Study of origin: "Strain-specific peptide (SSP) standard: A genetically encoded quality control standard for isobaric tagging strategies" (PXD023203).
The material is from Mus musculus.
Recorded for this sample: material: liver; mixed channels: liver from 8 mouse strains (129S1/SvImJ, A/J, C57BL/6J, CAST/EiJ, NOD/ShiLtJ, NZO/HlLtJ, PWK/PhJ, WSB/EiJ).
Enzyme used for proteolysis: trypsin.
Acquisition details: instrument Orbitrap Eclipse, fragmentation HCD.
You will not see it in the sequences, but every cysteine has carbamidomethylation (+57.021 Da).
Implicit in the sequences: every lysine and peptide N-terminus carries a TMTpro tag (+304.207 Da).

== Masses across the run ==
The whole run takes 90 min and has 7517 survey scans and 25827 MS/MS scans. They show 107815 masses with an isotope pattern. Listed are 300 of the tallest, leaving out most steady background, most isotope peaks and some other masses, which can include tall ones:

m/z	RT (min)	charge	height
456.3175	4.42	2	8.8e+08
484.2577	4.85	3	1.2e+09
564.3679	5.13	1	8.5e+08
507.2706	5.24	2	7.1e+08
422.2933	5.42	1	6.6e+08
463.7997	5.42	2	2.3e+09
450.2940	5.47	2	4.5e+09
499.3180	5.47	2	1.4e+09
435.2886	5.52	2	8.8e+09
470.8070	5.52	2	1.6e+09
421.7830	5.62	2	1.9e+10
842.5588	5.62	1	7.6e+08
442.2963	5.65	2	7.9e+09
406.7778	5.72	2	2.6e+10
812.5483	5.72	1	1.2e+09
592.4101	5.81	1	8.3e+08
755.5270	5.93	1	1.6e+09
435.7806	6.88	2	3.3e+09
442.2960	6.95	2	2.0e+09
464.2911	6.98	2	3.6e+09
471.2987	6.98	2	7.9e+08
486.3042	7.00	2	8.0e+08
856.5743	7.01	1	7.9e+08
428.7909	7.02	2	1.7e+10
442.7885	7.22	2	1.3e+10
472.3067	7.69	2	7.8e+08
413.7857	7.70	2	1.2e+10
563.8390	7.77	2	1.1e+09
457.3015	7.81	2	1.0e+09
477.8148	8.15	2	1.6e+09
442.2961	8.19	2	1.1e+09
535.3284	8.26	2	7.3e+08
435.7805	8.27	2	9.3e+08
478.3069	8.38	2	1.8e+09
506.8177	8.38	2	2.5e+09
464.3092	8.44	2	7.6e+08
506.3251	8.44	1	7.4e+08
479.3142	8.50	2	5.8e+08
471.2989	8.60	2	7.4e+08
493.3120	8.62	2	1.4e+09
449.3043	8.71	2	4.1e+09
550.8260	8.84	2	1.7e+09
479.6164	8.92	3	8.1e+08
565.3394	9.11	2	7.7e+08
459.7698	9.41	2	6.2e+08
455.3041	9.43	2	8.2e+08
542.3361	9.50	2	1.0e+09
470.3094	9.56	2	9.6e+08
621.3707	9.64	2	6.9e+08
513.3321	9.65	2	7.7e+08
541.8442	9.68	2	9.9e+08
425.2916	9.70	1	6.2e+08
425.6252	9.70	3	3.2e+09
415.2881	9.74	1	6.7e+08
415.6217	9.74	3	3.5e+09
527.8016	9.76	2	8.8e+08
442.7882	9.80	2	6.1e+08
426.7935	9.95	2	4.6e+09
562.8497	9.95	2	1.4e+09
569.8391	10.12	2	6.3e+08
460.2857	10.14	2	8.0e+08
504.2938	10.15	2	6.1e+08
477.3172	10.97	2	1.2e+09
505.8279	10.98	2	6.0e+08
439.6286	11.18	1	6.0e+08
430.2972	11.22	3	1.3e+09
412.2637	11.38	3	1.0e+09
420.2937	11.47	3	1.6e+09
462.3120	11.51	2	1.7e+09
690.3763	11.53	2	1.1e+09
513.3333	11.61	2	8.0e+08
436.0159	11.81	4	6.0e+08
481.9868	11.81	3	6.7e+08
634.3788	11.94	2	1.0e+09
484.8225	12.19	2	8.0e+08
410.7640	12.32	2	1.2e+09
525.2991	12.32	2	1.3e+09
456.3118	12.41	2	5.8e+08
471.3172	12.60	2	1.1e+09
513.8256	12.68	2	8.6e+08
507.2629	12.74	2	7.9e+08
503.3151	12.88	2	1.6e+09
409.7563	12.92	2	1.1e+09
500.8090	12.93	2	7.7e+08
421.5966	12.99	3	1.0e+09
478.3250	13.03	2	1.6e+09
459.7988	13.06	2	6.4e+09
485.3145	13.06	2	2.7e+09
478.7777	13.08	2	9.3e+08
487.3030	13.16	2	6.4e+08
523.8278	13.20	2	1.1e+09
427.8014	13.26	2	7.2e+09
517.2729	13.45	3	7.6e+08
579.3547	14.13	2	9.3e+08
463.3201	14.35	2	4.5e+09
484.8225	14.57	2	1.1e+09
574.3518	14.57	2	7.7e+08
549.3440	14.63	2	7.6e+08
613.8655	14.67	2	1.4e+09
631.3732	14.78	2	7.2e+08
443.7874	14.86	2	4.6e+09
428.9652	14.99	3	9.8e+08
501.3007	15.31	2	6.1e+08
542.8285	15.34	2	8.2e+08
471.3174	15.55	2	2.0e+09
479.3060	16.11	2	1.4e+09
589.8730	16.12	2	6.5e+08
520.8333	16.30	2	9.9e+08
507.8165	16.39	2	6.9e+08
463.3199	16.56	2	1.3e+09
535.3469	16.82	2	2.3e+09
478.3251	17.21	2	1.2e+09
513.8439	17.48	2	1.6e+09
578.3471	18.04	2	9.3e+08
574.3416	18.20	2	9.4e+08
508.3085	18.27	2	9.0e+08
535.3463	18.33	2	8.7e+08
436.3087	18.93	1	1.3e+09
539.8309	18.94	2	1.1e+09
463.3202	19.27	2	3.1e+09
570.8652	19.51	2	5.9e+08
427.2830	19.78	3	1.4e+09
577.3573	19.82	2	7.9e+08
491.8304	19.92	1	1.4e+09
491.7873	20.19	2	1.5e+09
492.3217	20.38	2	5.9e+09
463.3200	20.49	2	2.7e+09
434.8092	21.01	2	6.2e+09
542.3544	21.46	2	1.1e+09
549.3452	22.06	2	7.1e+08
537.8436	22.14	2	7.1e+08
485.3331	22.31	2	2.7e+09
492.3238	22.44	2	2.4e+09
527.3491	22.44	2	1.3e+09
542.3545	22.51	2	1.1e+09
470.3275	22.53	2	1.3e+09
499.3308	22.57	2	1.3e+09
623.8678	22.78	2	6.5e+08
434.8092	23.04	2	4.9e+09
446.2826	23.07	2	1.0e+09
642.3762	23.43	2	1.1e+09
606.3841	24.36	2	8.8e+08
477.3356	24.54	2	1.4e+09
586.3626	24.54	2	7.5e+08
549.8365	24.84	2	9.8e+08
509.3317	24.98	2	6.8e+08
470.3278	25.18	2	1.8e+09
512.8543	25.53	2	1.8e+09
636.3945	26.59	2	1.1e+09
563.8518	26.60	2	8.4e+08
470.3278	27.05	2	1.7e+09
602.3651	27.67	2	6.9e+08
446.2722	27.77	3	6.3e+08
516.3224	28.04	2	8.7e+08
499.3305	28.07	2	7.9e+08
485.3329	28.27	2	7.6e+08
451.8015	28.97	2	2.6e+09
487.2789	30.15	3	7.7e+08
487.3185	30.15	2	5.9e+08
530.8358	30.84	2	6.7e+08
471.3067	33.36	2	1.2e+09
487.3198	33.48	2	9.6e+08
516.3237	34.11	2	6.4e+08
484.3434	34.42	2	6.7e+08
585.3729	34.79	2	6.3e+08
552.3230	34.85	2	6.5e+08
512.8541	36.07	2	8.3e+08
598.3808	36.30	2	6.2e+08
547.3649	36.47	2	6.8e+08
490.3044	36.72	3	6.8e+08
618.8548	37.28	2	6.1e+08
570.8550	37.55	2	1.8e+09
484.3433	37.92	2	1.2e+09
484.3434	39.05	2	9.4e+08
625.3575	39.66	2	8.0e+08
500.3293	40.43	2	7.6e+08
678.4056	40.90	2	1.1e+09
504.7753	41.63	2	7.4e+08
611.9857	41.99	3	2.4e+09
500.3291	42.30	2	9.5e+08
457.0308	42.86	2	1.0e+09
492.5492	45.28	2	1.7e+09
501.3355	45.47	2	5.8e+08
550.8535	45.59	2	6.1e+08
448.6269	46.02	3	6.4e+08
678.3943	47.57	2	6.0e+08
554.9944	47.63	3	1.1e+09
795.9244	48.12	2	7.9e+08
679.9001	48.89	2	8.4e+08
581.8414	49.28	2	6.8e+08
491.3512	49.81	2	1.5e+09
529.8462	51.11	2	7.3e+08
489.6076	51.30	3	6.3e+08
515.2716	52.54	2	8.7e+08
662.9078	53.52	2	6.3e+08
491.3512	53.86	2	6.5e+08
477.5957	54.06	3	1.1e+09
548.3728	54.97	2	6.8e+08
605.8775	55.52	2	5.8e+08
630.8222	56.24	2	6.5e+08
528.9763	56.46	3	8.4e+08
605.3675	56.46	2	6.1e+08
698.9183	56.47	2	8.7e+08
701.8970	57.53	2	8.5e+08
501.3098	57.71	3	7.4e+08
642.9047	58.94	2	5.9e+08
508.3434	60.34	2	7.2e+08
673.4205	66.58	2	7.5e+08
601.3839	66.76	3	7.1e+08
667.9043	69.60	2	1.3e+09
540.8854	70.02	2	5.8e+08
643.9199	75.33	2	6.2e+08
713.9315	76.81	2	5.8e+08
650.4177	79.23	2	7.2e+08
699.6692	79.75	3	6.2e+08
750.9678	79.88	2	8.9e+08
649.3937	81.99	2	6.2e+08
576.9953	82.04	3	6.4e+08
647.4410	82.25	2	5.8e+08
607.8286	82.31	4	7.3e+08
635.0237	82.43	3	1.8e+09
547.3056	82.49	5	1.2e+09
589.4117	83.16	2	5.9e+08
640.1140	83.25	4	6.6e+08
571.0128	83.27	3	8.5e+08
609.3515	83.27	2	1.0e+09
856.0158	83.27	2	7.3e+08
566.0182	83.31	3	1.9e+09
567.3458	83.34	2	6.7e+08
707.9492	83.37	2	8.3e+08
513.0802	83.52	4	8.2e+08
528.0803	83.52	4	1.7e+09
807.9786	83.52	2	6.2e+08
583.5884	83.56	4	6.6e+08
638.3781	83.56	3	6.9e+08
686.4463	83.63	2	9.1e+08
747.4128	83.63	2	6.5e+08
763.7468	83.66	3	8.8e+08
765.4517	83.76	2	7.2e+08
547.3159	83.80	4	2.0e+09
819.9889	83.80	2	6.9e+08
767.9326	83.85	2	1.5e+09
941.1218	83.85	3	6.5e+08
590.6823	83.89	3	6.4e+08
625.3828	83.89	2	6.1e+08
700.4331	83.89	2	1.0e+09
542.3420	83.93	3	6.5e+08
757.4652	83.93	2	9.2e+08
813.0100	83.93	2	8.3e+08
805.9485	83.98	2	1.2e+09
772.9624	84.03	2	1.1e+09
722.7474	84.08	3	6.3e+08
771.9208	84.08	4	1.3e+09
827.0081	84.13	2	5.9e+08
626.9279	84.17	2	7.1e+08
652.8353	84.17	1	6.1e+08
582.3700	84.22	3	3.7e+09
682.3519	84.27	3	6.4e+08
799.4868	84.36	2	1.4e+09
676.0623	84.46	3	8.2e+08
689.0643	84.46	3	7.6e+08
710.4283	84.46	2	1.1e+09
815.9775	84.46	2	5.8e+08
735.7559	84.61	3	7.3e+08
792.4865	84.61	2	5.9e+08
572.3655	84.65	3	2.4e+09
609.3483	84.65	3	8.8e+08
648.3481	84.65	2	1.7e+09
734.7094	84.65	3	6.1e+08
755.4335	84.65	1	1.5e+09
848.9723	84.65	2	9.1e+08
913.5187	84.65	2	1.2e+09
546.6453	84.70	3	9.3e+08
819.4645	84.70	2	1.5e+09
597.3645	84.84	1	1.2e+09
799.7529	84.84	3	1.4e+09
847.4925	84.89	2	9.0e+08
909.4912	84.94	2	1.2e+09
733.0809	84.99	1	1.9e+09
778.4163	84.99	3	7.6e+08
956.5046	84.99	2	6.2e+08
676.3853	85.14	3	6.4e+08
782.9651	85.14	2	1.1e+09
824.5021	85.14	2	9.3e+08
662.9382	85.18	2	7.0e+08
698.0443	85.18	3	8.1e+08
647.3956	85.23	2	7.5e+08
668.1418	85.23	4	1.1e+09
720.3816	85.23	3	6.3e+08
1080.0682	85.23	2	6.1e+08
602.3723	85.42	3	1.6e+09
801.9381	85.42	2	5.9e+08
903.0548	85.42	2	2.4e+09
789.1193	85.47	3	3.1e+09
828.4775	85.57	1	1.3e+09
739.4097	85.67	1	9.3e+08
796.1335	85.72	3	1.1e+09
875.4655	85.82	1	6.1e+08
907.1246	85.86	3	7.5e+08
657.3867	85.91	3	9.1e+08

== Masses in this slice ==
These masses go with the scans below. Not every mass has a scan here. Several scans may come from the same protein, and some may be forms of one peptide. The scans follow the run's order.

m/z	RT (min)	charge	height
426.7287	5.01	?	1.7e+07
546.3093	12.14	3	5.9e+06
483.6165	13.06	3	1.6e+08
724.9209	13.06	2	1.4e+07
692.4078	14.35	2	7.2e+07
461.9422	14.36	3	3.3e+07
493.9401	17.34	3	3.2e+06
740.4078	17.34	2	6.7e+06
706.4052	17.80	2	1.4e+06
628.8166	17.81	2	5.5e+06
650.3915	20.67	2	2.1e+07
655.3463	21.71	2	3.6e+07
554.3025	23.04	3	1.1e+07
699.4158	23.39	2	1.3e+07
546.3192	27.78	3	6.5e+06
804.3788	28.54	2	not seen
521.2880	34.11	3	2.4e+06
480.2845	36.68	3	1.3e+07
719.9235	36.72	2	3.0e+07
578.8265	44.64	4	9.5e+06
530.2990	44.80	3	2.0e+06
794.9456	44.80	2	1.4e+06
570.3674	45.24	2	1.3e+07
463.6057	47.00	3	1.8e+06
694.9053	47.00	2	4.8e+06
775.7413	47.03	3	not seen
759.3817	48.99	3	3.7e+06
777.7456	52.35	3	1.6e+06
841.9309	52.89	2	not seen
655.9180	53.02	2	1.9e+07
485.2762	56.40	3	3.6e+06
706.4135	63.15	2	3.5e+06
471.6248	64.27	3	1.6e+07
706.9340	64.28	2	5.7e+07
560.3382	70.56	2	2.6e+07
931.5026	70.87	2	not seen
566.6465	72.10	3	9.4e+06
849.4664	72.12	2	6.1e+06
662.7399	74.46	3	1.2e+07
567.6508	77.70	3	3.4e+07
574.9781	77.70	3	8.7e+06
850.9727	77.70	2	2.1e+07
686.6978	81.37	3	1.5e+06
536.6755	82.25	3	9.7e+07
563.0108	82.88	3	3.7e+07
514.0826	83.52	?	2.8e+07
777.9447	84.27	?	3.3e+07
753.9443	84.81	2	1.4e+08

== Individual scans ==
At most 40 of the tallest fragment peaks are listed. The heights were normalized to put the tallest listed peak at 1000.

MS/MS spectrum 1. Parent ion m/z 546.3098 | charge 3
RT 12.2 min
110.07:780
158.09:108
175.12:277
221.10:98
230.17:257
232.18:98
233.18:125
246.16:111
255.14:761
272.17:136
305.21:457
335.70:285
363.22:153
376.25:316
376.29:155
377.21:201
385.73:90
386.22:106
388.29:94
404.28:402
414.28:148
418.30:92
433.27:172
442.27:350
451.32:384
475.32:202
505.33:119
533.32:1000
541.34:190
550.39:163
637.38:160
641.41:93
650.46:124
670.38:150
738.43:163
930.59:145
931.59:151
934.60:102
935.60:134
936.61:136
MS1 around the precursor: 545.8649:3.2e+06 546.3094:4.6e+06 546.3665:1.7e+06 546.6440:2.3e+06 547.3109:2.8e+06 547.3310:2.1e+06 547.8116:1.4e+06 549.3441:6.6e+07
Leading candidate: VEHTQTGT(fo)K 0.85
Source protein: Glycogen phosphorylase, liver form (Pygl, Q9ET01)
Matched peaks: {"b2+": 533.32, "immonium H": 110.07, "cleaved tag": 305.21, "b1+": 404.28, "y1+": 451.32, "b3++": 335.70, "b4-H2O++": 377.21, "y4+": 738.43, "y3+": 637.38, "a1+": 376.29, "b3+": 670.38, "a2+": 505.33, "b4++": 386.22}

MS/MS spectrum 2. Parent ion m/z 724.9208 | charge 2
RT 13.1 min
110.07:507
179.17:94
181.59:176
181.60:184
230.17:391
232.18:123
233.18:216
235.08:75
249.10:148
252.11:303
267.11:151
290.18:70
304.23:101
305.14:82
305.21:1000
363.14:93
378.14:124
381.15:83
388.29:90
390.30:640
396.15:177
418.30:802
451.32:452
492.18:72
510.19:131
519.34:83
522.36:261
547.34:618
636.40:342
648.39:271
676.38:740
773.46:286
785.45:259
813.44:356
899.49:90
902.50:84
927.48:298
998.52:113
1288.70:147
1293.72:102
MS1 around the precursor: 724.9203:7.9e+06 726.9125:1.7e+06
Leading candidate: IEEHNAK 0.99
Source protein: Ketohexokinase (Khk, P97328)
Matched peaks: {"cleaved tag": 305.21, "b1+": 418.30, "b3+": 676.38, "a1+": 390.30, "b2+": 547.34, "immonium H": 110.07, "y1+": 451.32, "b4+": 813.44, "y3+": 636.40, "int. HN": 252.11, "b5+": 927.48, "y4+": 773.46, "a3+": 648.39, "y2+": 522.36, "a4+": 785.45, "int. EEH": 396.15, "int. EH": 267.11, "int. EH-H2O": 249.10, "int. EEHN": 510.19, "int. EEH-H2O": 378.14, "b6+": 998.52, "int. EHN-H2O": 363.14, "a5+": 899.49, "y5+": 902.50, "a2+": 519.34, "int. EHN": 381.15}

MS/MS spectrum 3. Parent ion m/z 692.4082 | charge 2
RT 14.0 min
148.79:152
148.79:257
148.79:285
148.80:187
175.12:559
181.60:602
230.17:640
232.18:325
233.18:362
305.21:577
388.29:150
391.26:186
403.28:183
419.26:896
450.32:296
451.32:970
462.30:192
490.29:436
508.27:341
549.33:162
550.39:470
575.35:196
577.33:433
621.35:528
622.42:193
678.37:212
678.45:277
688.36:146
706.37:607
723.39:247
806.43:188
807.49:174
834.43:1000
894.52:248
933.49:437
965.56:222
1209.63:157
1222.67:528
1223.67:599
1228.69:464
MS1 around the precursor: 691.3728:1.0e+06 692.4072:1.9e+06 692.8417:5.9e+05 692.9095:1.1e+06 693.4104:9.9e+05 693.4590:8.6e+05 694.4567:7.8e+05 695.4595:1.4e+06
Leading candidate: NASEQVK 0.99
Source protein: Ketohexokinase (Khk, P97328)
Matched peaks: {"b5+": 834.43, "y1+": 451.32, "b1+": 419.26, "b4+": 706.37, "cleaved tag": 305.21, "y2+": 550.39, "b6+": 933.49, "b2+": 490.29, "b3+": 577.33, "y3+": 678.45, "y5+": 894.52, "y6+": 965.56, "a4+": 678.37, "a2+": 462.30, "a5+": 806.43, "a1+": 391.26, "y4+": 807.49, "a3+": 549.33, "b4-H2O+": 688.36}

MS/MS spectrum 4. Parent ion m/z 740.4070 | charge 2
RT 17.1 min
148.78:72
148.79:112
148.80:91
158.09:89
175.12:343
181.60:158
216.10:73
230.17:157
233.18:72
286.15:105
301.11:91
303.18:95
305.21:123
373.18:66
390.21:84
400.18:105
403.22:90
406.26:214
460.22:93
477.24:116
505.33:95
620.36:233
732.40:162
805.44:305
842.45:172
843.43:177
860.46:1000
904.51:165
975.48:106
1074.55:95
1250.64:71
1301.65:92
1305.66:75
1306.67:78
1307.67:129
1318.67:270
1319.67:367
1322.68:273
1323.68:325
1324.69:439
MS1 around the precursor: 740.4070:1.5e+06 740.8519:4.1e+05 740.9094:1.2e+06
Leading candidate: TVDQGVVSSQR 0.99
Source protein: Glucokinase regulatory protein (Gckr, Q91X44)
Matched peaks: {"y8+": 860.46, "y1+": 175.12, "b5+": 805.44, "b3+": 620.36, "b1+": 406.26, "y8-NH3+": 843.43, "y8-H2O+": 842.45, "b6+": 904.51, "y7+": 732.40, "cleaved tag": 305.21, "y4+": 477.24, "y9+": 975.48, "int. VDQG": 400.18, "y2-NH3+": 286.15, "y10+": 1074.55, "y2+": 303.18, "b2+": 505.33, "y4-NH3+": 460.22, "int. DQG": 301.11, "y1-NH3+": 158.09, "y3+": 390.21, "int. SQ": 216.10, "y3-NH3+": 373.18}

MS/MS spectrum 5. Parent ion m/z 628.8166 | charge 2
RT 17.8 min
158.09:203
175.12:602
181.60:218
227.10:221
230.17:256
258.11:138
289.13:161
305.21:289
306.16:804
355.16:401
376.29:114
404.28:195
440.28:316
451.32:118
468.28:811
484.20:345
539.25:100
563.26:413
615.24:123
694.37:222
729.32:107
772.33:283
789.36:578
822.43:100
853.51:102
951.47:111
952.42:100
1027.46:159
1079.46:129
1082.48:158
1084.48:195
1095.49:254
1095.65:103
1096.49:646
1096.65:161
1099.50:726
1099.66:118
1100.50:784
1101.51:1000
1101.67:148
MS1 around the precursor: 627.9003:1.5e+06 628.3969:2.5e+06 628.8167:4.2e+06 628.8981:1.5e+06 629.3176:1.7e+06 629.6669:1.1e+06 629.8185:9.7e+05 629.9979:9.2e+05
Leading candidate: YPEQEMR 0.99
Source protein: Iodotyrosine deiodinase 1 (Iyd, Q9DCX8)
Matched peaks: {"b1+": 468.28, "y2+": 306.16, "y1+": 175.12, "y6+": 789.36, "y4+": 563.26, "int. PEQ": 355.16, "int. PEQE": 484.20, "a1+": 440.28, "cleaved tag": 305.21, "y6-NH3+": 772.33, "b3+": 694.37, "y1-NH3+": 158.09, "y2-NH3+": 289.13, "int. PEQEM": 615.24, "b5+": 951.47, "b4+": 822.43}

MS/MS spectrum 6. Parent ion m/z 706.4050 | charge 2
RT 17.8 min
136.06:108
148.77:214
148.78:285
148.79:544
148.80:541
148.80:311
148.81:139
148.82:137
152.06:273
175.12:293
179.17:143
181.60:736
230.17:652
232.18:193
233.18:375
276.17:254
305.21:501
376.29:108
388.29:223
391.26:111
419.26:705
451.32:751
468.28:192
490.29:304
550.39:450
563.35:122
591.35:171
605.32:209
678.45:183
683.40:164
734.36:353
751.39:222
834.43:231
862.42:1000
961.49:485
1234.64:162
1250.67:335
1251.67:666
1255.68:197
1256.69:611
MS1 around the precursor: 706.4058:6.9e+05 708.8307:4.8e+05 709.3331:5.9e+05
Against scan 3, this peptide measures about 27.99 Da heavier. Shared peaks include that scan's b1+, b2+, y1+, y2+ and y3+. Shifted by that mass: that scan's b3+ to 605.32, b4+ to 734.36, b5+ to 862.42, b6+ to 961.49.
Leading candidate: NAS(fo)EQVK 0.90
Source protein: Ketohexokinase (Khk, P97328)
Matched peaks: {"b5+": 862.42, "y1+": 451.32, "b1+": 419.26, "cleaved tag": 305.21, "b6+": 961.49, "y2+": 550.39, "b4+": 734.36, "b2+": 490.29, "a5+": 834.43, "b3+": 605.32, "y3+": 678.45, "a1+": 391.26}

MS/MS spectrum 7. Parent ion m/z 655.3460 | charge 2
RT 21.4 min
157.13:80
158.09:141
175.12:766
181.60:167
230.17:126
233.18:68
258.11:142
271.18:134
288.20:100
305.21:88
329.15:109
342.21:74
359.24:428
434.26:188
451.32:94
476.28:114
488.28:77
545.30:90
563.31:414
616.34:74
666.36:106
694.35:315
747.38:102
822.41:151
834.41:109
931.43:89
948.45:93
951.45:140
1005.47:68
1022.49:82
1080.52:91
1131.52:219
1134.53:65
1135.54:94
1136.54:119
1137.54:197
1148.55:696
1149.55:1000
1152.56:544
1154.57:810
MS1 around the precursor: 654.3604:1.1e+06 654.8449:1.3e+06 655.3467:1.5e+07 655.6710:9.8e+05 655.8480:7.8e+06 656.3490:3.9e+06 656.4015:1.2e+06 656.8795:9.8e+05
Leading candidate: GNSMQEALR 0.99
Source protein: Ketohexokinase (Khk, P97328)
Matched peaks: {"y1+": 175.12, "y3+": 359.24, "b3+": 563.31, "b4+": 694.35, "b5+": 822.41, "int. QE": 258.11, "y1-NH3+": 158.09, "b6+": 951.45, "y2-NH3+": 271.18, "b2+": 476.28, "int. QEA": 329.15, "y7+": 834.41, "a4+": 666.36, "y6+": 747.38, "y2+": 288.20, "y8+": 948.45, "b3-H2O+": 545.30, "y8-NH3+": 931.43, "cleaved tag": 305.21, "b7+": 1022.49, "y4+": 488.28, "y3-NH3+": 342.21, "y5+": 616.34}

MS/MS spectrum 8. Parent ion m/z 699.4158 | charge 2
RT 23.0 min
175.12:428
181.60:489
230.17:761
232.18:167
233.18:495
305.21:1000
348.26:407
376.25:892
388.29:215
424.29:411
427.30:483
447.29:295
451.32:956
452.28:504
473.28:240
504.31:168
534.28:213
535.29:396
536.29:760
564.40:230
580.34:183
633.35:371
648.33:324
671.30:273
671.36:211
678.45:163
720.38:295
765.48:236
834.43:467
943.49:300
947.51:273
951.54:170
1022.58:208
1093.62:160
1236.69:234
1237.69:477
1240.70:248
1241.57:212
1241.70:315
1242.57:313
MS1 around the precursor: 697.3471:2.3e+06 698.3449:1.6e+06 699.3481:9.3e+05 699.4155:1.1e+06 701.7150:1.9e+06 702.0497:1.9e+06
Leading candidate: AAGESNLK 0.99
Source protein: Aldehyde dehydrogenase X, mitochondrial (Aldh1b1, Q9CZS1)
Matched peaks: {"cleaved tag": 305.21, "y1+": 451.32, "b1+": 376.25, "b6+": 834.43, "a1+": 348.26, "b4+": 633.35, "b2+": 447.29, "b5+": 720.38, "b7+": 947.51, "y4+": 765.48, "y2+": 564.40, "y7+": 1022.58, "y6+": 951.54, "b3+": 504.31, "y3+": 678.45}

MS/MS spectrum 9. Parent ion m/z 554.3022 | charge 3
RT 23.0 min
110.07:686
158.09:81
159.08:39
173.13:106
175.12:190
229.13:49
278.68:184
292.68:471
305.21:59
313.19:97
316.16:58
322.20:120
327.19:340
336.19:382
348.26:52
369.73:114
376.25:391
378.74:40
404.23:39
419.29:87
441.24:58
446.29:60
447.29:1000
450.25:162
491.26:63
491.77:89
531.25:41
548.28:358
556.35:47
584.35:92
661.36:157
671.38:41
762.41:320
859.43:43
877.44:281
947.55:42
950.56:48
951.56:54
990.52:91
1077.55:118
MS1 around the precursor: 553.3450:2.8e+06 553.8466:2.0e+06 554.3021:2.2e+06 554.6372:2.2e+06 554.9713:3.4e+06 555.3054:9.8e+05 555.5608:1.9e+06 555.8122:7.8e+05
Leading candidate: AAHSIDTLGSASAR 0.99
Source protein: Acyl-CoA dehydrogenase family member 11 (Acad11, Q80XL6)
Matched peaks: {"b2+": 447.29, "immonium H": 110.07, "b3++": 292.68, "b1+": 376.25, "b4++": 336.19, "y6+": 548.28, "b4-H2O++": 327.19, "y8+": 762.41, "y9+": 877.44, "y1+": 175.12, "b6++": 450.25, "y7+": 661.36, "y11+": 1077.55, "b3+": 584.35, "y10+": 990.52, "b7-H2O++": 491.77, "a2+": 419.29, "y1-NH3+": 158.09, "y5+": 491.26, "cleaved tag": 305.21, "y3-NH3+": 316.16, "b6-H2O++": 441.24, "a1+": 348.26, "y2-NH3+": 229.13, "a3+": 556.35, "y9-H2O+": 859.43, "b4+": 671.38, "y6-NH3+": 531.25, "y4+": 404.23, "int. SA": 159.08}

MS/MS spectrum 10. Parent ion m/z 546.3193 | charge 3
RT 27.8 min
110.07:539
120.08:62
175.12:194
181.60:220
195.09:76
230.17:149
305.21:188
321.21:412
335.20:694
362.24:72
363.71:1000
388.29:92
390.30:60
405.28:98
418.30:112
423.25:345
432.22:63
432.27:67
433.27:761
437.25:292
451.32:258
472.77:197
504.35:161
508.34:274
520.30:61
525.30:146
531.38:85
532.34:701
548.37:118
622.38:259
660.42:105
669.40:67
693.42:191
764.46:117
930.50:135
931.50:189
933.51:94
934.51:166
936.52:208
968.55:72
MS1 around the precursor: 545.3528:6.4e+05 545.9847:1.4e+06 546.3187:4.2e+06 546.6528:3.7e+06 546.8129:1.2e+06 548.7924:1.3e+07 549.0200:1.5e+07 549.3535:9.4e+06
Leading candidate: QVHGFAANGK 0.99
Source protein: Iodotyrosine deiodinase 1 (Iyd, Q9DCX8)
Matched peaks: {"b4++": 363.71, "b1+": 433.27, "b2+": 532.34, "b3++": 335.20, "immonium H": 110.07, "b5++": 437.25, "y2+": 508.34, "y3+": 622.38, "y1+": 451.32, "b6++": 472.77, "y4+": 693.42, "cleaved tag": 305.21, "a2+": 504.35, "y5+": 764.46, "a1+": 405.28, "int. HG": 195.09, "y7+": 968.55, "b3+": 669.40, "immonium F": 120.08}

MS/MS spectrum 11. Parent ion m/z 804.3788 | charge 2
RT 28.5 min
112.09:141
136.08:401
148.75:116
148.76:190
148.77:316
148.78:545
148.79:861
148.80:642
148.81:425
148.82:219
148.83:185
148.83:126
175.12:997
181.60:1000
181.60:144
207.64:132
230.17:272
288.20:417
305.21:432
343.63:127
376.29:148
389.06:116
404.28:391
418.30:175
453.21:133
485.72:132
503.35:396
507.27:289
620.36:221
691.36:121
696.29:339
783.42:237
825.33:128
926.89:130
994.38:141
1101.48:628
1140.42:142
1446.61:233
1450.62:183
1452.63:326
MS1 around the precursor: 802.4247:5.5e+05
Leading candidate: SDLYENEYDR 0.99
Source protein: Protein SON (Son, Q9QX47)
Matched peaks: {"y1+": 175.12, "y8+": 1101.48, "cleaved tag": 305.21, "immonium Y": 136.08, "y5+": 696.29, "b2+": 507.27, "b4+": 783.42, "b3+": 620.36, "immonium R-NH3": 112.09, "y3+": 453.21, "y6+": 825.33}

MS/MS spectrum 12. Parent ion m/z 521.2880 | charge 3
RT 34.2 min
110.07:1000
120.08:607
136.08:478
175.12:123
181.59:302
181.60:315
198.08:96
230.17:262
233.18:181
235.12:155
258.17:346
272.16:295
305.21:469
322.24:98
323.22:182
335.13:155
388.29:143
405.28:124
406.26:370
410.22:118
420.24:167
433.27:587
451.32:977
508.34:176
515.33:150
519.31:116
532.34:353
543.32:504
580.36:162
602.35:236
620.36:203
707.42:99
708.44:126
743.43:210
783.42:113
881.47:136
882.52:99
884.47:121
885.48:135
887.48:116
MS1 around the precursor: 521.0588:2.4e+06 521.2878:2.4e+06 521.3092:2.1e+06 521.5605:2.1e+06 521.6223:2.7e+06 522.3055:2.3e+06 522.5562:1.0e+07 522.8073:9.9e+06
Leading candidate: THFEYEK 0.65
Source protein: Tight junction protein 1 (Tjp1, P39447), if the peptide is right
Matched peaks: {"immonium H": 110.07, "y1+": 451.32, "immonium F": 120.08, "b2+": 543.32, "immonium Y": 136.08, "cleaved tag": 305.21, "b1+": 406.26, "b2++": 272.16, "y3+": 743.43, "y2+": 580.36, "a2+": 515.33, "b4++": 410.22}

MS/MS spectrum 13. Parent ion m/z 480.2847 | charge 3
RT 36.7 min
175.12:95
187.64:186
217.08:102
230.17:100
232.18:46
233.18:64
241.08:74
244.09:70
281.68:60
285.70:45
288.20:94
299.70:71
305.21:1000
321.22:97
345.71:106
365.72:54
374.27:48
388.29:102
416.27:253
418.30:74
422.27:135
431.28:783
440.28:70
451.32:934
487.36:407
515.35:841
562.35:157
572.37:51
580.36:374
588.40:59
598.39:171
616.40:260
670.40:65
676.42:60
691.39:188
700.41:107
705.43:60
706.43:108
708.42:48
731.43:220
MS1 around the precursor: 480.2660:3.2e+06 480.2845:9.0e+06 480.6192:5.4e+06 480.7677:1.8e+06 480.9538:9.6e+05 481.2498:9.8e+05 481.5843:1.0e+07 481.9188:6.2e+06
Leading candidate: PLTDQEK 0.99
Source protein: Glycogen phosphorylase, liver form (Pygl, Q9ET01)
Matched peaks: {"cleaved tag": 305.21, "y1+": 451.32, "b2+": 515.35, "a2+": 487.36, "y2+": 580.36, "b3+": 616.40, "b4+": 731.43, "y3-NH3+": 691.39, "b3-H2O+": 598.39, "y2-H2O+": 562.35, "y3-H2O++": 345.71, "int. TD": 217.08, "int. DQ": 244.09, "y2-H2O++": 281.68, "a3+": 588.40, "y3+": 708.42, "a1+": 374.27}

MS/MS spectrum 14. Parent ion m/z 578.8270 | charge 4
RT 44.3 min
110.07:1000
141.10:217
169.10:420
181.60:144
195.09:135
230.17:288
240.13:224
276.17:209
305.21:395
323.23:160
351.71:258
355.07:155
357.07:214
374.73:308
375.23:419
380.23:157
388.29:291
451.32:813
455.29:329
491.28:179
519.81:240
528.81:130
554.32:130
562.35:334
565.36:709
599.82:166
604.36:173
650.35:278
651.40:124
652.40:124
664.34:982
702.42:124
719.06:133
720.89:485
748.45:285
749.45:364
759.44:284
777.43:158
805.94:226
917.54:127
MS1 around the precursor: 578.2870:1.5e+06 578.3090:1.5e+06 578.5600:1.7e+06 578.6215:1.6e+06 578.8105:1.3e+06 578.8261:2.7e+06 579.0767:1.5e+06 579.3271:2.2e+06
Leading candidate: KGDECELLGHNK 0.99
Source protein: Elongation factor Tu, mitochondrial (Tufm, Q8BFR5)
Matched peaks: {"immonium H": 110.07, "b6++": 664.34, "y1+": 451.32, "y2+": 565.36, "b7++": 720.89, "cleaved tag": 305.21, "b3++": 455.29, "y4+": 759.44, "y3++": 351.71, "b4++": 519.81, "b9++": 805.94, "b5++": 599.82, "b8++": 777.43, "y4++": 380.23, "int. GH": 195.09, "y3+": 702.42}

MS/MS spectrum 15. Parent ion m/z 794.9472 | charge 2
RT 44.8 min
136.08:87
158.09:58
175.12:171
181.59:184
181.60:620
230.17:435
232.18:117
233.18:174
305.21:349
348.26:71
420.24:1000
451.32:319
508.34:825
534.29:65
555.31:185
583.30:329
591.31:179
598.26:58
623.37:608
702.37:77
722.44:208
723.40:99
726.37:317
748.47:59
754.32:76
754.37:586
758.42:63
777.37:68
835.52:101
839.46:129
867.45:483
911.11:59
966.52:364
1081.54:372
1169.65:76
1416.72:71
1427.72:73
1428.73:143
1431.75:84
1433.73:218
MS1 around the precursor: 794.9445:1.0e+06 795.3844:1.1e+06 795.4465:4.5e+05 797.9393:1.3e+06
Leading candidate: DGGGYIVN(deam)GK 0.99
Source protein: Acyl-CoA dehydrogenase family member 11 (Acad11, Q80XL6)
Matched peaks: {"b1+": 420.24, "y2+": 508.34, "y3+": 623.37, "b5+": 754.37, "b6+": 867.45, "b8+": 1081.54, "b7+": 966.52, "cleaved tag": 305.21, "y1+": 451.32, "a5+": 726.37, "y4+": 722.44, "b4+": 591.31, "a6+": 839.46, "y5+": 835.52, "immonium Y": 136.08, "y9+": 1169.65, "b3+": 534.29}

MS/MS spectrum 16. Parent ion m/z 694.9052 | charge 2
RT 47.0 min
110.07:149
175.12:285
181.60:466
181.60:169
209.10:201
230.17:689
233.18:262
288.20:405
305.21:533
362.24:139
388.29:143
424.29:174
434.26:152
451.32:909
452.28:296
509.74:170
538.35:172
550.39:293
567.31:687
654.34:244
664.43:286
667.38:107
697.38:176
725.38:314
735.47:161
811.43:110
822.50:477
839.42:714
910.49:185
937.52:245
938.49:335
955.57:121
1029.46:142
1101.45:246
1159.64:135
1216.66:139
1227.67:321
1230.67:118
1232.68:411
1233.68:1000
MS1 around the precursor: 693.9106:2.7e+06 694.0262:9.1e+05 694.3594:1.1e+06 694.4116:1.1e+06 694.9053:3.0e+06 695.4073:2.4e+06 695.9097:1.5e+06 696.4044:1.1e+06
Leading candidate: FDSANVK 0.99
Source protein: ATP synthase F(1) complex subunit delta, mitochondrial (Atp5f1d, Q9D3D9)
Matched peaks: {"y1+": 451.32, "b5+": 839.42, "b2+": 567.31, "cleaved tag": 305.21, "y5+": 822.50, "b6+": 938.49, "b4+": 725.38, "b1+": 452.28, "y2+": 550.39, "y3+": 664.43, "y6+": 937.52, "b3+": 654.34, "a6+": 910.49, "a4+": 697.38, "a1+": 424.29, "y4+": 735.47, "a5+": 811.43}

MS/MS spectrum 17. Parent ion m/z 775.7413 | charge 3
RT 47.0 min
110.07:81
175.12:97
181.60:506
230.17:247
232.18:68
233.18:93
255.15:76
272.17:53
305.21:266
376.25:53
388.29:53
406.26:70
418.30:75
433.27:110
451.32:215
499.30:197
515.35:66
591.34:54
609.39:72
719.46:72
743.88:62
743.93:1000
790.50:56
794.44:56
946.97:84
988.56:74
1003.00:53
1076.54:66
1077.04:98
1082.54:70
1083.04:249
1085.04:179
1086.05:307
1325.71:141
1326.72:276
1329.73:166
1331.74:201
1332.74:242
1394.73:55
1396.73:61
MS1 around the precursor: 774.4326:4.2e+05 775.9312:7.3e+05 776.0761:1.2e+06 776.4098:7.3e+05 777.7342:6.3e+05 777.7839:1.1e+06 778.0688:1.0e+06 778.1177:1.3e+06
Leading candidate: QGTFHSQQALEYGTK with a sodium ion in place of a proton (+21.982 Da) (unlocalised) 0.40
Source protein: Succinate--CoA ligase [ADP/GDP-forming] subunit alpha, mitochondrial (Suclg1, Q9WUM5), if the peptide is right
Matched peaks: {"cleaved tag": 305.21, "y1+": 451.32, "b1+": 433.27, "y14++": 946.97, "immonium H": 110.07, "y3+": 609.39, "b3+": 591.34}

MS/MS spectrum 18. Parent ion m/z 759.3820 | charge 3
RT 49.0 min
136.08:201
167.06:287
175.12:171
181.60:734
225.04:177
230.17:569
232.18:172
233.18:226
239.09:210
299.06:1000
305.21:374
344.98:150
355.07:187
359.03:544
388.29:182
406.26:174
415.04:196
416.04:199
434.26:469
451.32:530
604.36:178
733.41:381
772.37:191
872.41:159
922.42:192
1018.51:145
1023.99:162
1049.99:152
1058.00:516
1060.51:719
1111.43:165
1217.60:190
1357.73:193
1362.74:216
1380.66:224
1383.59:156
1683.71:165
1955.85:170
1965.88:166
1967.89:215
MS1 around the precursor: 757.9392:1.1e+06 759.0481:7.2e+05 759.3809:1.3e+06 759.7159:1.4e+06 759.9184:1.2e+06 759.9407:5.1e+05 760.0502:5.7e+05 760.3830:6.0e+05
Leading candidate: EVAEYYAQSGNSAEK + a sodium ion in place of a proton (+21.982 Da) (site open) 0.90
Source protein: Acyl-CoA dehydrogenase family member 11 (Acad11, Q80XL6)
Matched peaks: {"y1+": 451.32, "b1+": 434.26, "b4+": 733.41, "cleaved tag": 305.21, "y10+": 1380.66, "immonium Y": 136.08, "y11++": 772.37, "y9+": 1217.60, "b3+": 604.36, "a1+": 406.26, "y13++": 872.41, "y7+": 1018.51}

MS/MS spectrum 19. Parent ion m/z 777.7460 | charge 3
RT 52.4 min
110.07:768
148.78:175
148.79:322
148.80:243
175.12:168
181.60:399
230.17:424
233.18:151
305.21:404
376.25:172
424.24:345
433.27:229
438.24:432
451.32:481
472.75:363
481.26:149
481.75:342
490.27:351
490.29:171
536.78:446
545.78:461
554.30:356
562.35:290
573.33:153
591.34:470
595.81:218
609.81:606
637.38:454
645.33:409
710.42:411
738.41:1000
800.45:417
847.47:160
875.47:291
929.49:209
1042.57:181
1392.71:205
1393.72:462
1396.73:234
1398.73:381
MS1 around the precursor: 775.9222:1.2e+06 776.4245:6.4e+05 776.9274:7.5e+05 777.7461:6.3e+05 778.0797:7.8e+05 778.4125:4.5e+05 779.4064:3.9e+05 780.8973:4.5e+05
Leading candidate: QGTFHSQQALEYGT(fo)K 0.90
Source protein: Succinate--CoA ligase [ADP/GDP-forming] subunit alpha, mitochondrial (Suclg1, Q9WUM5)
Matched peaks: {"b4+": 738.41, "immonium H": 110.07, "b8++": 609.81, "y1+": 451.32, "b3+": 591.34, "b7++": 545.78, "y3+": 637.38, "b7-H2O++": 536.78, "b5++": 438.24, "y4+": 800.45, "a4+": 710.42, "b9++": 645.33, "cleaved tag": 305.21, "b6-H2O++": 472.75, "b6++": 481.75, "b5+": 875.47, "y2-H2O+": 562.35, "b1+": 433.27, "y5+": 929.49, "y6+": 1042.57, "b2+": 490.29, "a5+": 847.47, "b3-H2O+": 573.33}

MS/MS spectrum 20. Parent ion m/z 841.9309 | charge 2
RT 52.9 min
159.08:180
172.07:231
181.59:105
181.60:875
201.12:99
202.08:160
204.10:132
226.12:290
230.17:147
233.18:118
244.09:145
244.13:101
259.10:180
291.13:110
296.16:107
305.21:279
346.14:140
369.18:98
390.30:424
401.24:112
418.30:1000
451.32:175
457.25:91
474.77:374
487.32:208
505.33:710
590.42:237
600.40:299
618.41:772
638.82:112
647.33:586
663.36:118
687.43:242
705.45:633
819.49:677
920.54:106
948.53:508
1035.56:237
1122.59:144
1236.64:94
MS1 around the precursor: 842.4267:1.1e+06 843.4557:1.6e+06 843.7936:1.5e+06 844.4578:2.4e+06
Leading candidate: ISLSNESSNGVSAN 0.99
Source protein: Glycogen phosphorylase, liver form (Pygl, Q9ET01)
Matched peaks: {"b1+": 418.30, "b3+": 618.41, "b2+": 505.33, "b5+": 819.49, "b4+": 705.45, "b6+": 948.53, "a1+": 390.30, "b3-H2O+": 600.40, "int. GVS-H2O": 226.12, "cleaved tag": 305.21, "b4-H2O+": 687.43, "b7+": 1035.56, "a3+": 590.42, "int. NG": 172.07, "b2-H2O+": 487.32, "int. SNG": 259.10, "int. SA": 159.08, "int. SN": 202.08, "int. NE": 244.09, "b8+": 1122.59, "int. SSNG": 346.14, "y2+": 204.10, "y3+": 291.13, "a6+": 920.54, "int. GVS": 244.13, "int. SL": 201.12, "b9+": 1236.64}

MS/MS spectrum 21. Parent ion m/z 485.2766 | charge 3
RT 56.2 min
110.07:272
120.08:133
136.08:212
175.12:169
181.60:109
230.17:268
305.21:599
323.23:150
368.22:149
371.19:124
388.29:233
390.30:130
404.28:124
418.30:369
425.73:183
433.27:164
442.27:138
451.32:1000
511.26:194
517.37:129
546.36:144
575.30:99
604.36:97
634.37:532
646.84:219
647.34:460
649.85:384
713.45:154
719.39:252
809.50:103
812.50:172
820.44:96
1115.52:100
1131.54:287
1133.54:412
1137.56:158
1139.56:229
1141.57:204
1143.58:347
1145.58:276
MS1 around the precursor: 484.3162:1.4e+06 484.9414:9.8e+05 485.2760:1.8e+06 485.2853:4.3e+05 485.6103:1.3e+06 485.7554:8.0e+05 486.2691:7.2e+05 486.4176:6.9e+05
Leading candidate: IGEDYVK, carrying a sodium ion in place of a proton (+21.982 Da) at an undetermined site 0.90
Source protein: Glycogen phosphorylase, liver form (Pygl, Q9ET01)
Matched peaks: {"y1+": 451.32, "cleaved tag": 305.21, "b1+": 418.30, "immonium Y": 136.08, "y4++": 425.73, "y3+": 713.45, "a1+": 390.30, "b3+": 604.36}

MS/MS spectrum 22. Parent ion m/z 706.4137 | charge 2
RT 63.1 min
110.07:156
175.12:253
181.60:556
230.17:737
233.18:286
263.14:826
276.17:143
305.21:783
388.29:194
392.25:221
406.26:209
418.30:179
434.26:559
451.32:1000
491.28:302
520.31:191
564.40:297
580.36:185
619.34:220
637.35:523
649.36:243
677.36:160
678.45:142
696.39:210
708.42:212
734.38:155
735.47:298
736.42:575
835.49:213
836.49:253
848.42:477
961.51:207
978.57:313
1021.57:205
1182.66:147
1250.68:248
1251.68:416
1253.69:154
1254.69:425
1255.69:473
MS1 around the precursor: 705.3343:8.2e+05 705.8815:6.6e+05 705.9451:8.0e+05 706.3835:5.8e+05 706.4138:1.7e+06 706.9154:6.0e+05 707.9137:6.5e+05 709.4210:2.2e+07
Leading candidate: EGWGNLK 0.99
Source protein: Acyl-coenzyme A synthetase ACSM3, mitochondrial (Acsm3, Q3UNX5)
Matched peaks: {"y1+": 451.32, "cleaved tag": 305.21, "b1+": 434.26, "b5+": 848.42, "y6+": 978.57, "b2+": 491.28, "y4+": 735.47, "y2+": 564.40, "a3+": 649.36, "a1+": 406.26, "b6+": 961.51, "b3+": 677.36, "b4+": 734.38, "y3+": 678.45}

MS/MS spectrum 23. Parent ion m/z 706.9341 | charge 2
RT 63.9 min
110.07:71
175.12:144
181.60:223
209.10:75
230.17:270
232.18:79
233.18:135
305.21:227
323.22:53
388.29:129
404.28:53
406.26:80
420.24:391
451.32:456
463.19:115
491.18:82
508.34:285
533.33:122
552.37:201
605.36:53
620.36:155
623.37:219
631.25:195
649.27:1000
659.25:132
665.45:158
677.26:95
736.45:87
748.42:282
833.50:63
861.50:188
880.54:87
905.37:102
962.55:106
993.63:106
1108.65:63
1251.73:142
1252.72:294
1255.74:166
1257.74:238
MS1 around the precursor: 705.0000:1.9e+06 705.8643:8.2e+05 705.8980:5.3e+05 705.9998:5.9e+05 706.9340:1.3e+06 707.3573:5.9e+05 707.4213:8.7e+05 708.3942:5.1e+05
Leading candidate: DLSQLTK 0.98
Source protein: Glycogen phosphorylase, liver form (Pygl, Q9ET01) (or a close relative)
Matched peaks: {"y1+": 451.32, "b1+": 420.24, "b4+": 748.42, "cleaved tag": 305.21, "y2+": 552.37, "b5+": 861.50, "y3+": 665.45, "b3+": 620.36, "b2+": 533.33, "b6+": 962.55, "y6+": 993.63, "y5+": 880.54, "a5+": 833.50}

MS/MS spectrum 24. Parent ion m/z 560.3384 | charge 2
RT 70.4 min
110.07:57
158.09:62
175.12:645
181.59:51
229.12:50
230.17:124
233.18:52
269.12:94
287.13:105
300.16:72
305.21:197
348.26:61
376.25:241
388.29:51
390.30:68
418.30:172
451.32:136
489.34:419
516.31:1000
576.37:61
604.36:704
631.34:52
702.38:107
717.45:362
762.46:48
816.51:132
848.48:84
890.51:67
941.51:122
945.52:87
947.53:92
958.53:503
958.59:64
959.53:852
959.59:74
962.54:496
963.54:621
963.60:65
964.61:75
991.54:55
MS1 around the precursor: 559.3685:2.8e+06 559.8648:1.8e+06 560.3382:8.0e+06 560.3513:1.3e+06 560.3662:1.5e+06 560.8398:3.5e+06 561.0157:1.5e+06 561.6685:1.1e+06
Leading candidate: LADLVER 0.98
Source protein: Aldehyde dehydrogenase X, mitochondrial (Aldh1b1, Q9CZS1) (or a close relative)
Matched peaks: {"y4+": 516.31, "b3+": 604.36, "y1+": 175.12, "b2+": 489.34, "b4+": 717.45, "cleaved tag": 305.21, "b1+": 418.30, "b5+": 816.51, "y6+": 702.38, "y2-NH3+": 287.13, "int. ADL": 300.16, "a1+": 390.30, "y1-NH3+": 158.09, "a3+": 576.37, "y5+": 631.34, "int. DL": 229.12}

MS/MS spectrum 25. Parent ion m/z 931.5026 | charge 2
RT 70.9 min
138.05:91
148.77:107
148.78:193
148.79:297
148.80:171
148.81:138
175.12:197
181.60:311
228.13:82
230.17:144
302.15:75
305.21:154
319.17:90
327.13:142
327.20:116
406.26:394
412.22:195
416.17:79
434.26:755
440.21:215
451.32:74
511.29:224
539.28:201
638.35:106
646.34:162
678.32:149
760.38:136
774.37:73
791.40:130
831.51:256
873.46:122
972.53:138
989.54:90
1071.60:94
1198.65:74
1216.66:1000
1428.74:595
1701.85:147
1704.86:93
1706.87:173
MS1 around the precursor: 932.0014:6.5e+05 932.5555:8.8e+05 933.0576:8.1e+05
Leading candidate: EPDGGLVVLSGGGTSGR 0.99
Source protein: Glucokinase regulatory protein (Gckr, Q91X44)
Matched peaks: {"y14+": 1216.66, "b1+": 434.26, "y16+": 1428.74, "a1+": 406.26, "int. PDGGL": 440.21, "int. PDGGLV": 539.28, "y1+": 175.12, "b3+": 646.34, "cleaved tag": 305.21, "y8+": 678.32, "int. PDGG": 327.13, "b7+": 972.53, "b5+": 760.38, "y9+": 791.40, "b6+": 873.46, "int. GGLV": 327.20, "b8+": 1071.60, "y3+": 319.17, "y11+": 989.54, "int. GGL": 228.13, "y3-NH3+": 302.15, "y14-H2O+": 1198.65, "y9-NH3+": 774.37}

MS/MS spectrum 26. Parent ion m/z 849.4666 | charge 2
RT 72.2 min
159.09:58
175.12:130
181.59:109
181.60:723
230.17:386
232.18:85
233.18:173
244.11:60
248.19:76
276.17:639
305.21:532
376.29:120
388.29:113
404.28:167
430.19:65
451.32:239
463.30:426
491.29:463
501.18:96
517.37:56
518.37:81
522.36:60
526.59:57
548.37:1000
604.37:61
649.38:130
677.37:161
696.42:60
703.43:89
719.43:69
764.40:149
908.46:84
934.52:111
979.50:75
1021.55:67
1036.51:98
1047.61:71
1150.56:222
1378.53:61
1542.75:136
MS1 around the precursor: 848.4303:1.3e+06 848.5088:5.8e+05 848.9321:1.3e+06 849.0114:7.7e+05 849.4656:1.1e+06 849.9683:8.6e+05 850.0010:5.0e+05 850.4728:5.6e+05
Leading candidate: WWSSGAGNPK 0.99
Source protein: Acyl-CoA dehydrogenase family member 11 (Acad11, Q80XL6)
Matched peaks: {"y2+": 548.37, "cleaved tag": 305.21, "b1+": 491.29, "a1+": 463.30, "y1+": 451.32, "b8+": 1150.56, "b2+": 677.37, "b3+": 764.40, "a2+": 649.38, "y7+": 934.52, "b7+": 1036.51, "b5+": 908.46, "b6+": 979.50, "y4+": 719.43, "y8+": 1021.55, "immonium W": 159.09}

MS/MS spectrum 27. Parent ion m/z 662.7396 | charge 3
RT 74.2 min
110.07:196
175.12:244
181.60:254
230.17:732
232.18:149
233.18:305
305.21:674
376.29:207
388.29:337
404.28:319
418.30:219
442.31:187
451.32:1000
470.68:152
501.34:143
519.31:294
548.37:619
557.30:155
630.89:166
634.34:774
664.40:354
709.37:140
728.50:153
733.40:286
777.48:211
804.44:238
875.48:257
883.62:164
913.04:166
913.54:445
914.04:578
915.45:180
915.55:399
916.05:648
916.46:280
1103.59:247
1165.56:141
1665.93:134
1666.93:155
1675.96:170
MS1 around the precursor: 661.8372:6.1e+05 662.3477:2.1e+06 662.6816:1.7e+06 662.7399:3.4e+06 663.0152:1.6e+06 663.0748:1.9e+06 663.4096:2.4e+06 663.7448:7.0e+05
Leading candidate: VDDVAALDKK 0.99
Source protein: Glycogen phosphorylase, liver form (Pygl, Q9ET01)
Matched peaks: {"y1+": 451.32, "b3+": 634.34, "cleaved tag": 305.21, "b1+": 404.28, "b2+": 519.31, "b4+": 733.40, "b6+": 875.48, "b8+": 1103.59, "b5+": 804.44, "a1+": 376.29, "y2++": 442.31, "y2+": 883.62}

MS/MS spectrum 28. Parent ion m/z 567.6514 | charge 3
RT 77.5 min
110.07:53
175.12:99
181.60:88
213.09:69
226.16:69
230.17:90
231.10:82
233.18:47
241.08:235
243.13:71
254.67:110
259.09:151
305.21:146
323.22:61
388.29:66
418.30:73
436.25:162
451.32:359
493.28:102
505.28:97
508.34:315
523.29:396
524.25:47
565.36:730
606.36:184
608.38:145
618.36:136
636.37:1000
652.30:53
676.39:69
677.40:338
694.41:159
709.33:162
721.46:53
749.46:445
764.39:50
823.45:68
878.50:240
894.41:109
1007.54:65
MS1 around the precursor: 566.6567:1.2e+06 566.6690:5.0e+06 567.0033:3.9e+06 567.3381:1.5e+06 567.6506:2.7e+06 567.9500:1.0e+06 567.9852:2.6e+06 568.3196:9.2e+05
Leading candidate: MSLIEEEGGK 0.99
Source protein: Glycogen phosphorylase, liver form (Pygl, Q9ET01)
Matched peaks: {"b3+": 636.37, "y3+": 565.36, "b4+": 749.46, "b2+": 523.29, "y1+": 451.32, "y2+": 508.34, "b5+": 878.50, "int. EE-H2O": 241.08, "b1+": 436.25, "y4+": 694.41, "int. EE": 259.09, "cleaved tag": 305.21, "a3+": 608.38, "b3-H2O+": 618.36, "y2++": 254.67, "b2-H2O+": 505.28, "int. EE-CO": 231.10, "int. IE": 243.13, "y1++": 226.16, "y4-H2O+": 676.39, "y5+": 823.45, "b6+": 1007.54, "a4+": 721.46}

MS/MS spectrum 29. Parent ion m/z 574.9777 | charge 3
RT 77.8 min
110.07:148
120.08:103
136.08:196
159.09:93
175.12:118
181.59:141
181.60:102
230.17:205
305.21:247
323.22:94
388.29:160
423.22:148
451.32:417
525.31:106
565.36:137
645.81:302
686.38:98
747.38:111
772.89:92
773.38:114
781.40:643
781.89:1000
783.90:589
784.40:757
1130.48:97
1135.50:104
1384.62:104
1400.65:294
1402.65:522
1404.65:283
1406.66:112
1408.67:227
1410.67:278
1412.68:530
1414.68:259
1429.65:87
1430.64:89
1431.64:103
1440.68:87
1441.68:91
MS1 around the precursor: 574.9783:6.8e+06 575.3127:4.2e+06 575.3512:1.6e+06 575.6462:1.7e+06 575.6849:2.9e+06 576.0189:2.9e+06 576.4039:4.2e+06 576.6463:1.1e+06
Leading candidate: none found

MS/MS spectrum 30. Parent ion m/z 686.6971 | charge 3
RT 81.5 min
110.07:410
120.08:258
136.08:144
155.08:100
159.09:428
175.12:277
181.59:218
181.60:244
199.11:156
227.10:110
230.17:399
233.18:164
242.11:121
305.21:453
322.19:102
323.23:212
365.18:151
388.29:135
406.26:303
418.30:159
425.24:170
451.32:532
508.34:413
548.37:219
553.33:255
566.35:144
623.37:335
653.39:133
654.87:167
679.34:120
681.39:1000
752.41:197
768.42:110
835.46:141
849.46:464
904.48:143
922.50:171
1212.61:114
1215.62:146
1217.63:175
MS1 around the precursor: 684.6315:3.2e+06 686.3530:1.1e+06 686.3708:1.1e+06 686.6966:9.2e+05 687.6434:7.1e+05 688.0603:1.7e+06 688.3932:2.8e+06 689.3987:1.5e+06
Leading candidate: TFQPGSWTPEDGK 0.99
Source protein: NADH dehydrogenase [ubiquinone] 1 alpha subcomplex assembly factor 2 (Ndufaf2, Q59J78)
Matched peaks: {"b3+": 681.39, "y1+": 451.32, "y5+": 849.46, "cleaved tag": 305.21, "immonium W": 159.09, "y2+": 508.34, "y3+": 623.37, "b1+": 406.26, "immonium F": 120.08, "b2+": 553.33, "y4+": 752.41, "b6+": 922.50, "y5++": 425.24, "int. TP": 199.11, "b6-H2O+": 904.48, "b5+": 835.46, "a3+": 653.39, "int. PGS": 242.11, "int. PE": 227.10, "int. PG": 155.08}

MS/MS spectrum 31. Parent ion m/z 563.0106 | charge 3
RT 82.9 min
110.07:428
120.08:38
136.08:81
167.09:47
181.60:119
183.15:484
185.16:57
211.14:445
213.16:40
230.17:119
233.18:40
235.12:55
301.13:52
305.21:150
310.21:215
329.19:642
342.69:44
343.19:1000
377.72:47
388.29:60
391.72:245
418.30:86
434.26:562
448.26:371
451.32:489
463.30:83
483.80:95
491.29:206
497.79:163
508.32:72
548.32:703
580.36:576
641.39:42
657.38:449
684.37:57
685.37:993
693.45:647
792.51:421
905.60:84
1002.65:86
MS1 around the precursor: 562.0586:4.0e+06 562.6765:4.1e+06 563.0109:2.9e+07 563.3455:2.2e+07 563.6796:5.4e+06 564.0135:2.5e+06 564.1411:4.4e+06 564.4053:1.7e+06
Leading candidate: WGHPLVIEK 0.99
Source protein: Acyl-CoA dehydrogenase family member 11 (Acad11, Q80XL6)
Matched peaks: {"b3++": 343.19, "b3+": 685.37, "b2+": 548.32, "y3+": 693.45, "y2+": 580.36, "y1+": 451.32, "int. PL-CO": 183.15, "a3+": 657.38, "int. PL": 211.14, "immonium H": 110.07, "y4+": 792.51, "b5++": 448.26, "b4++": 391.72, "int. PLV": 310.21, "b1+": 491.29, "b6++": 497.79, "cleaved tag": 305.21, "y6+": 1002.65, "y5+": 905.60, "a1+": 463.30, "int. LV-CO": 185.16, "int. HP": 235.12, "int. LV": 213.16}

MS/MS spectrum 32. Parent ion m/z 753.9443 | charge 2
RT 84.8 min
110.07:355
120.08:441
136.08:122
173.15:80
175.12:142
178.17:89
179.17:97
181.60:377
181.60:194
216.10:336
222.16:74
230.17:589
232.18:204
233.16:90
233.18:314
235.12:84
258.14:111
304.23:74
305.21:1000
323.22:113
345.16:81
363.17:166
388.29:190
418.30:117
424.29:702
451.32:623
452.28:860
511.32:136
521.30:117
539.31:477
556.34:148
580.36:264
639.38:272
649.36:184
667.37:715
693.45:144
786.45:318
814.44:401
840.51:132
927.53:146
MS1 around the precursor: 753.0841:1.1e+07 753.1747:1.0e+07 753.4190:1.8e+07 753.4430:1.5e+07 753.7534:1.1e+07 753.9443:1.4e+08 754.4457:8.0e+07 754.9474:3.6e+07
Leading candidate: FSQFLEK 0.99
Source protein: Glycogen phosphorylase, liver form (Pygl, Q9ET01)
Matched peaks: {"cleaved tag": 305.21, "b1+": 452.28, "b3+": 667.37, "a1+": 424.29, "y1+": 451.32, "b2+": 539.31, "immonium F": 120.08, "b4+": 814.44, "int. SQ": 216.10, "a4+": 786.45, "a3+": 639.38, "y2+": 580.36, "b3-H2O+": 649.36, "int. SQF": 363.17, "b5+": 927.53, "y3+": 693.45, "a2+": 511.32, "y4+": 840.51, "b2-H2O+": 521.30, "int. SQF-H2O": 345.16}

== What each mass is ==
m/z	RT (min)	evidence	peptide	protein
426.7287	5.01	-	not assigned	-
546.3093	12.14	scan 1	VEHTQTGT(fo)K	Pygl
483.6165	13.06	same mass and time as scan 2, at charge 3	IEEHNAK	Khk
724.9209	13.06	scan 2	IEEHNAK	Khk
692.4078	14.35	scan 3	NASEQVK	Khk
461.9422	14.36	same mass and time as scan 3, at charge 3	NASEQVK	Khk
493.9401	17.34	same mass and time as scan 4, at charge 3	TVDQGVVSSQR	Gckr
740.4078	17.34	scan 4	TVDQGVVSSQR	Gckr
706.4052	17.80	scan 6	NAS(fo)EQVK	Khk
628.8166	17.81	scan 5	YPEQEMR	Iyd
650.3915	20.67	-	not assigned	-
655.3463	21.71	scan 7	GNSMQEALR	Khk
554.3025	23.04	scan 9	AAHSIDTLGSASAR	Acad11
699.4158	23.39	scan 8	AAGESNLK	Aldh1b1
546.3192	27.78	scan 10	QVHGFAANGK	Iyd
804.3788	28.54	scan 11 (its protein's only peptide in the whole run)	SDLYENEYDR	Son (rests on one peptide)
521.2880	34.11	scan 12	THFEYEK (uncertain)	Tjp1, if the peptide is right
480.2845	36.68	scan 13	PLTDQEK	Pygl
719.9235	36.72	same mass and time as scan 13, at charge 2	PLTDQEK	Pygl
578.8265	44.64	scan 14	KGDECELLGHNK	Tufm
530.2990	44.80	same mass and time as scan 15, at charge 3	DGGGYIVN(deam)GK	Acad11
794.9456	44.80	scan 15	DGGGYIVN(deam)GK	Acad11
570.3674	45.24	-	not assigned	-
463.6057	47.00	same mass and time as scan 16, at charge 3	FDSANVK	Atp5f1d
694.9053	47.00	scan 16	FDSANVK	Atp5f1d
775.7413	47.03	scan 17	QGTFHSQQALEYGTK + a sodium ion in place of a proton (+21.982 Da) (site open) (only a guess)	Suclg1, if the peptide is right
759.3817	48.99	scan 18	EVAEYYAQSGNSAEK with a sodium ion in place of a proton (+21.982 Da); the site is not settled	Acad11
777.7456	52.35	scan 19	QGTFHSQQALEYGT(fo)K	Suclg1
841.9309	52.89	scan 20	ISLSNESSNGVSAN	Pygl
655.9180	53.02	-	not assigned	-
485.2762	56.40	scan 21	IGEDYVK with a sodium ion in place of a proton (+21.982 Da); the site is not settled	Pygl
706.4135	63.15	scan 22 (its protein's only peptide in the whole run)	EGWGNLK	Acsm3 (rests on one peptide)
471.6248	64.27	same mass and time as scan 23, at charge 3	DLSQLTK	Pygl (or a close relative)
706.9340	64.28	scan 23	DLSQLTK	Pygl (or a close relative)
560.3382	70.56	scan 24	LADLVER	Aldh1b1 (or a close relative)
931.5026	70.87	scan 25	EPDGGLVVLSGGGTSGR	Gckr
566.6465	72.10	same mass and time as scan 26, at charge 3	WWSSGAGNPK	Acad11
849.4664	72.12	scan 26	WWSSGAGNPK	Acad11
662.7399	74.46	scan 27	VDDVAALDKK	Pygl
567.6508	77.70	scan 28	MSLIEEEGGK	Pygl
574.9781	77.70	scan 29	not assigned	-
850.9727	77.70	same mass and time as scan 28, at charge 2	MSLIEEEGGK	Pygl
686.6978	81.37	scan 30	TFQPGSWTPEDGK	Ndufaf2
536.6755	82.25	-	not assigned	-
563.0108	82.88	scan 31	WGHPLVIEK	Acad11
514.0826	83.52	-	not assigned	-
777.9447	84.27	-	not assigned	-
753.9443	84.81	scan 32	FSQFLEK	Pygl

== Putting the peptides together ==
- Scans 1, 13, 20, 21, 23, 27, 28 and 32: 8 peptides of Glycogen phosphorylase, liver form (Pygl, Q9ET01). These scans cover residues 4-10, 207-215, 429-438, 508-521, 546-552, 716-725 and 835-848 of its 850 residues. 1 of the peptides could also come from a close relative.
- Scans 2, 3, 6 and 7: 3 peptides of Ketohexokinase (Khk, P97328). These scans cover residues 142-148, 153-159 and 271-279 of its 298 residues.
- Scans 4 and 25: 2 peptides of Glucokinase regulatory protein (Gckr, Q91X44). These scans cover residues 96-112 and 280-290 of its 623 residues.
- Scans 5 and 10: 2 peptides of Iodotyrosine deiodinase 1 (Iyd, Q9DCX8). These scans cover residues 77-83 and 193-202 of its 285 residues.
- Scans 8 and 24: 2 peptides of Aldehyde dehydrogenase X, mitochondrial (Aldh1b1, Q9CZS1). These scans cover residues 110-116 and 275-282 of its 519 residues. 1 of the peptides could also come from a close relative.
- Scans 9, 15, 18, 26 and 31: 5 peptides of Acyl-CoA dehydrogenase family member 11 (Acad11, Q80XL6). These scans cover residues 399-422, 525-534, 536-545 and 690-703 of its 779 residues.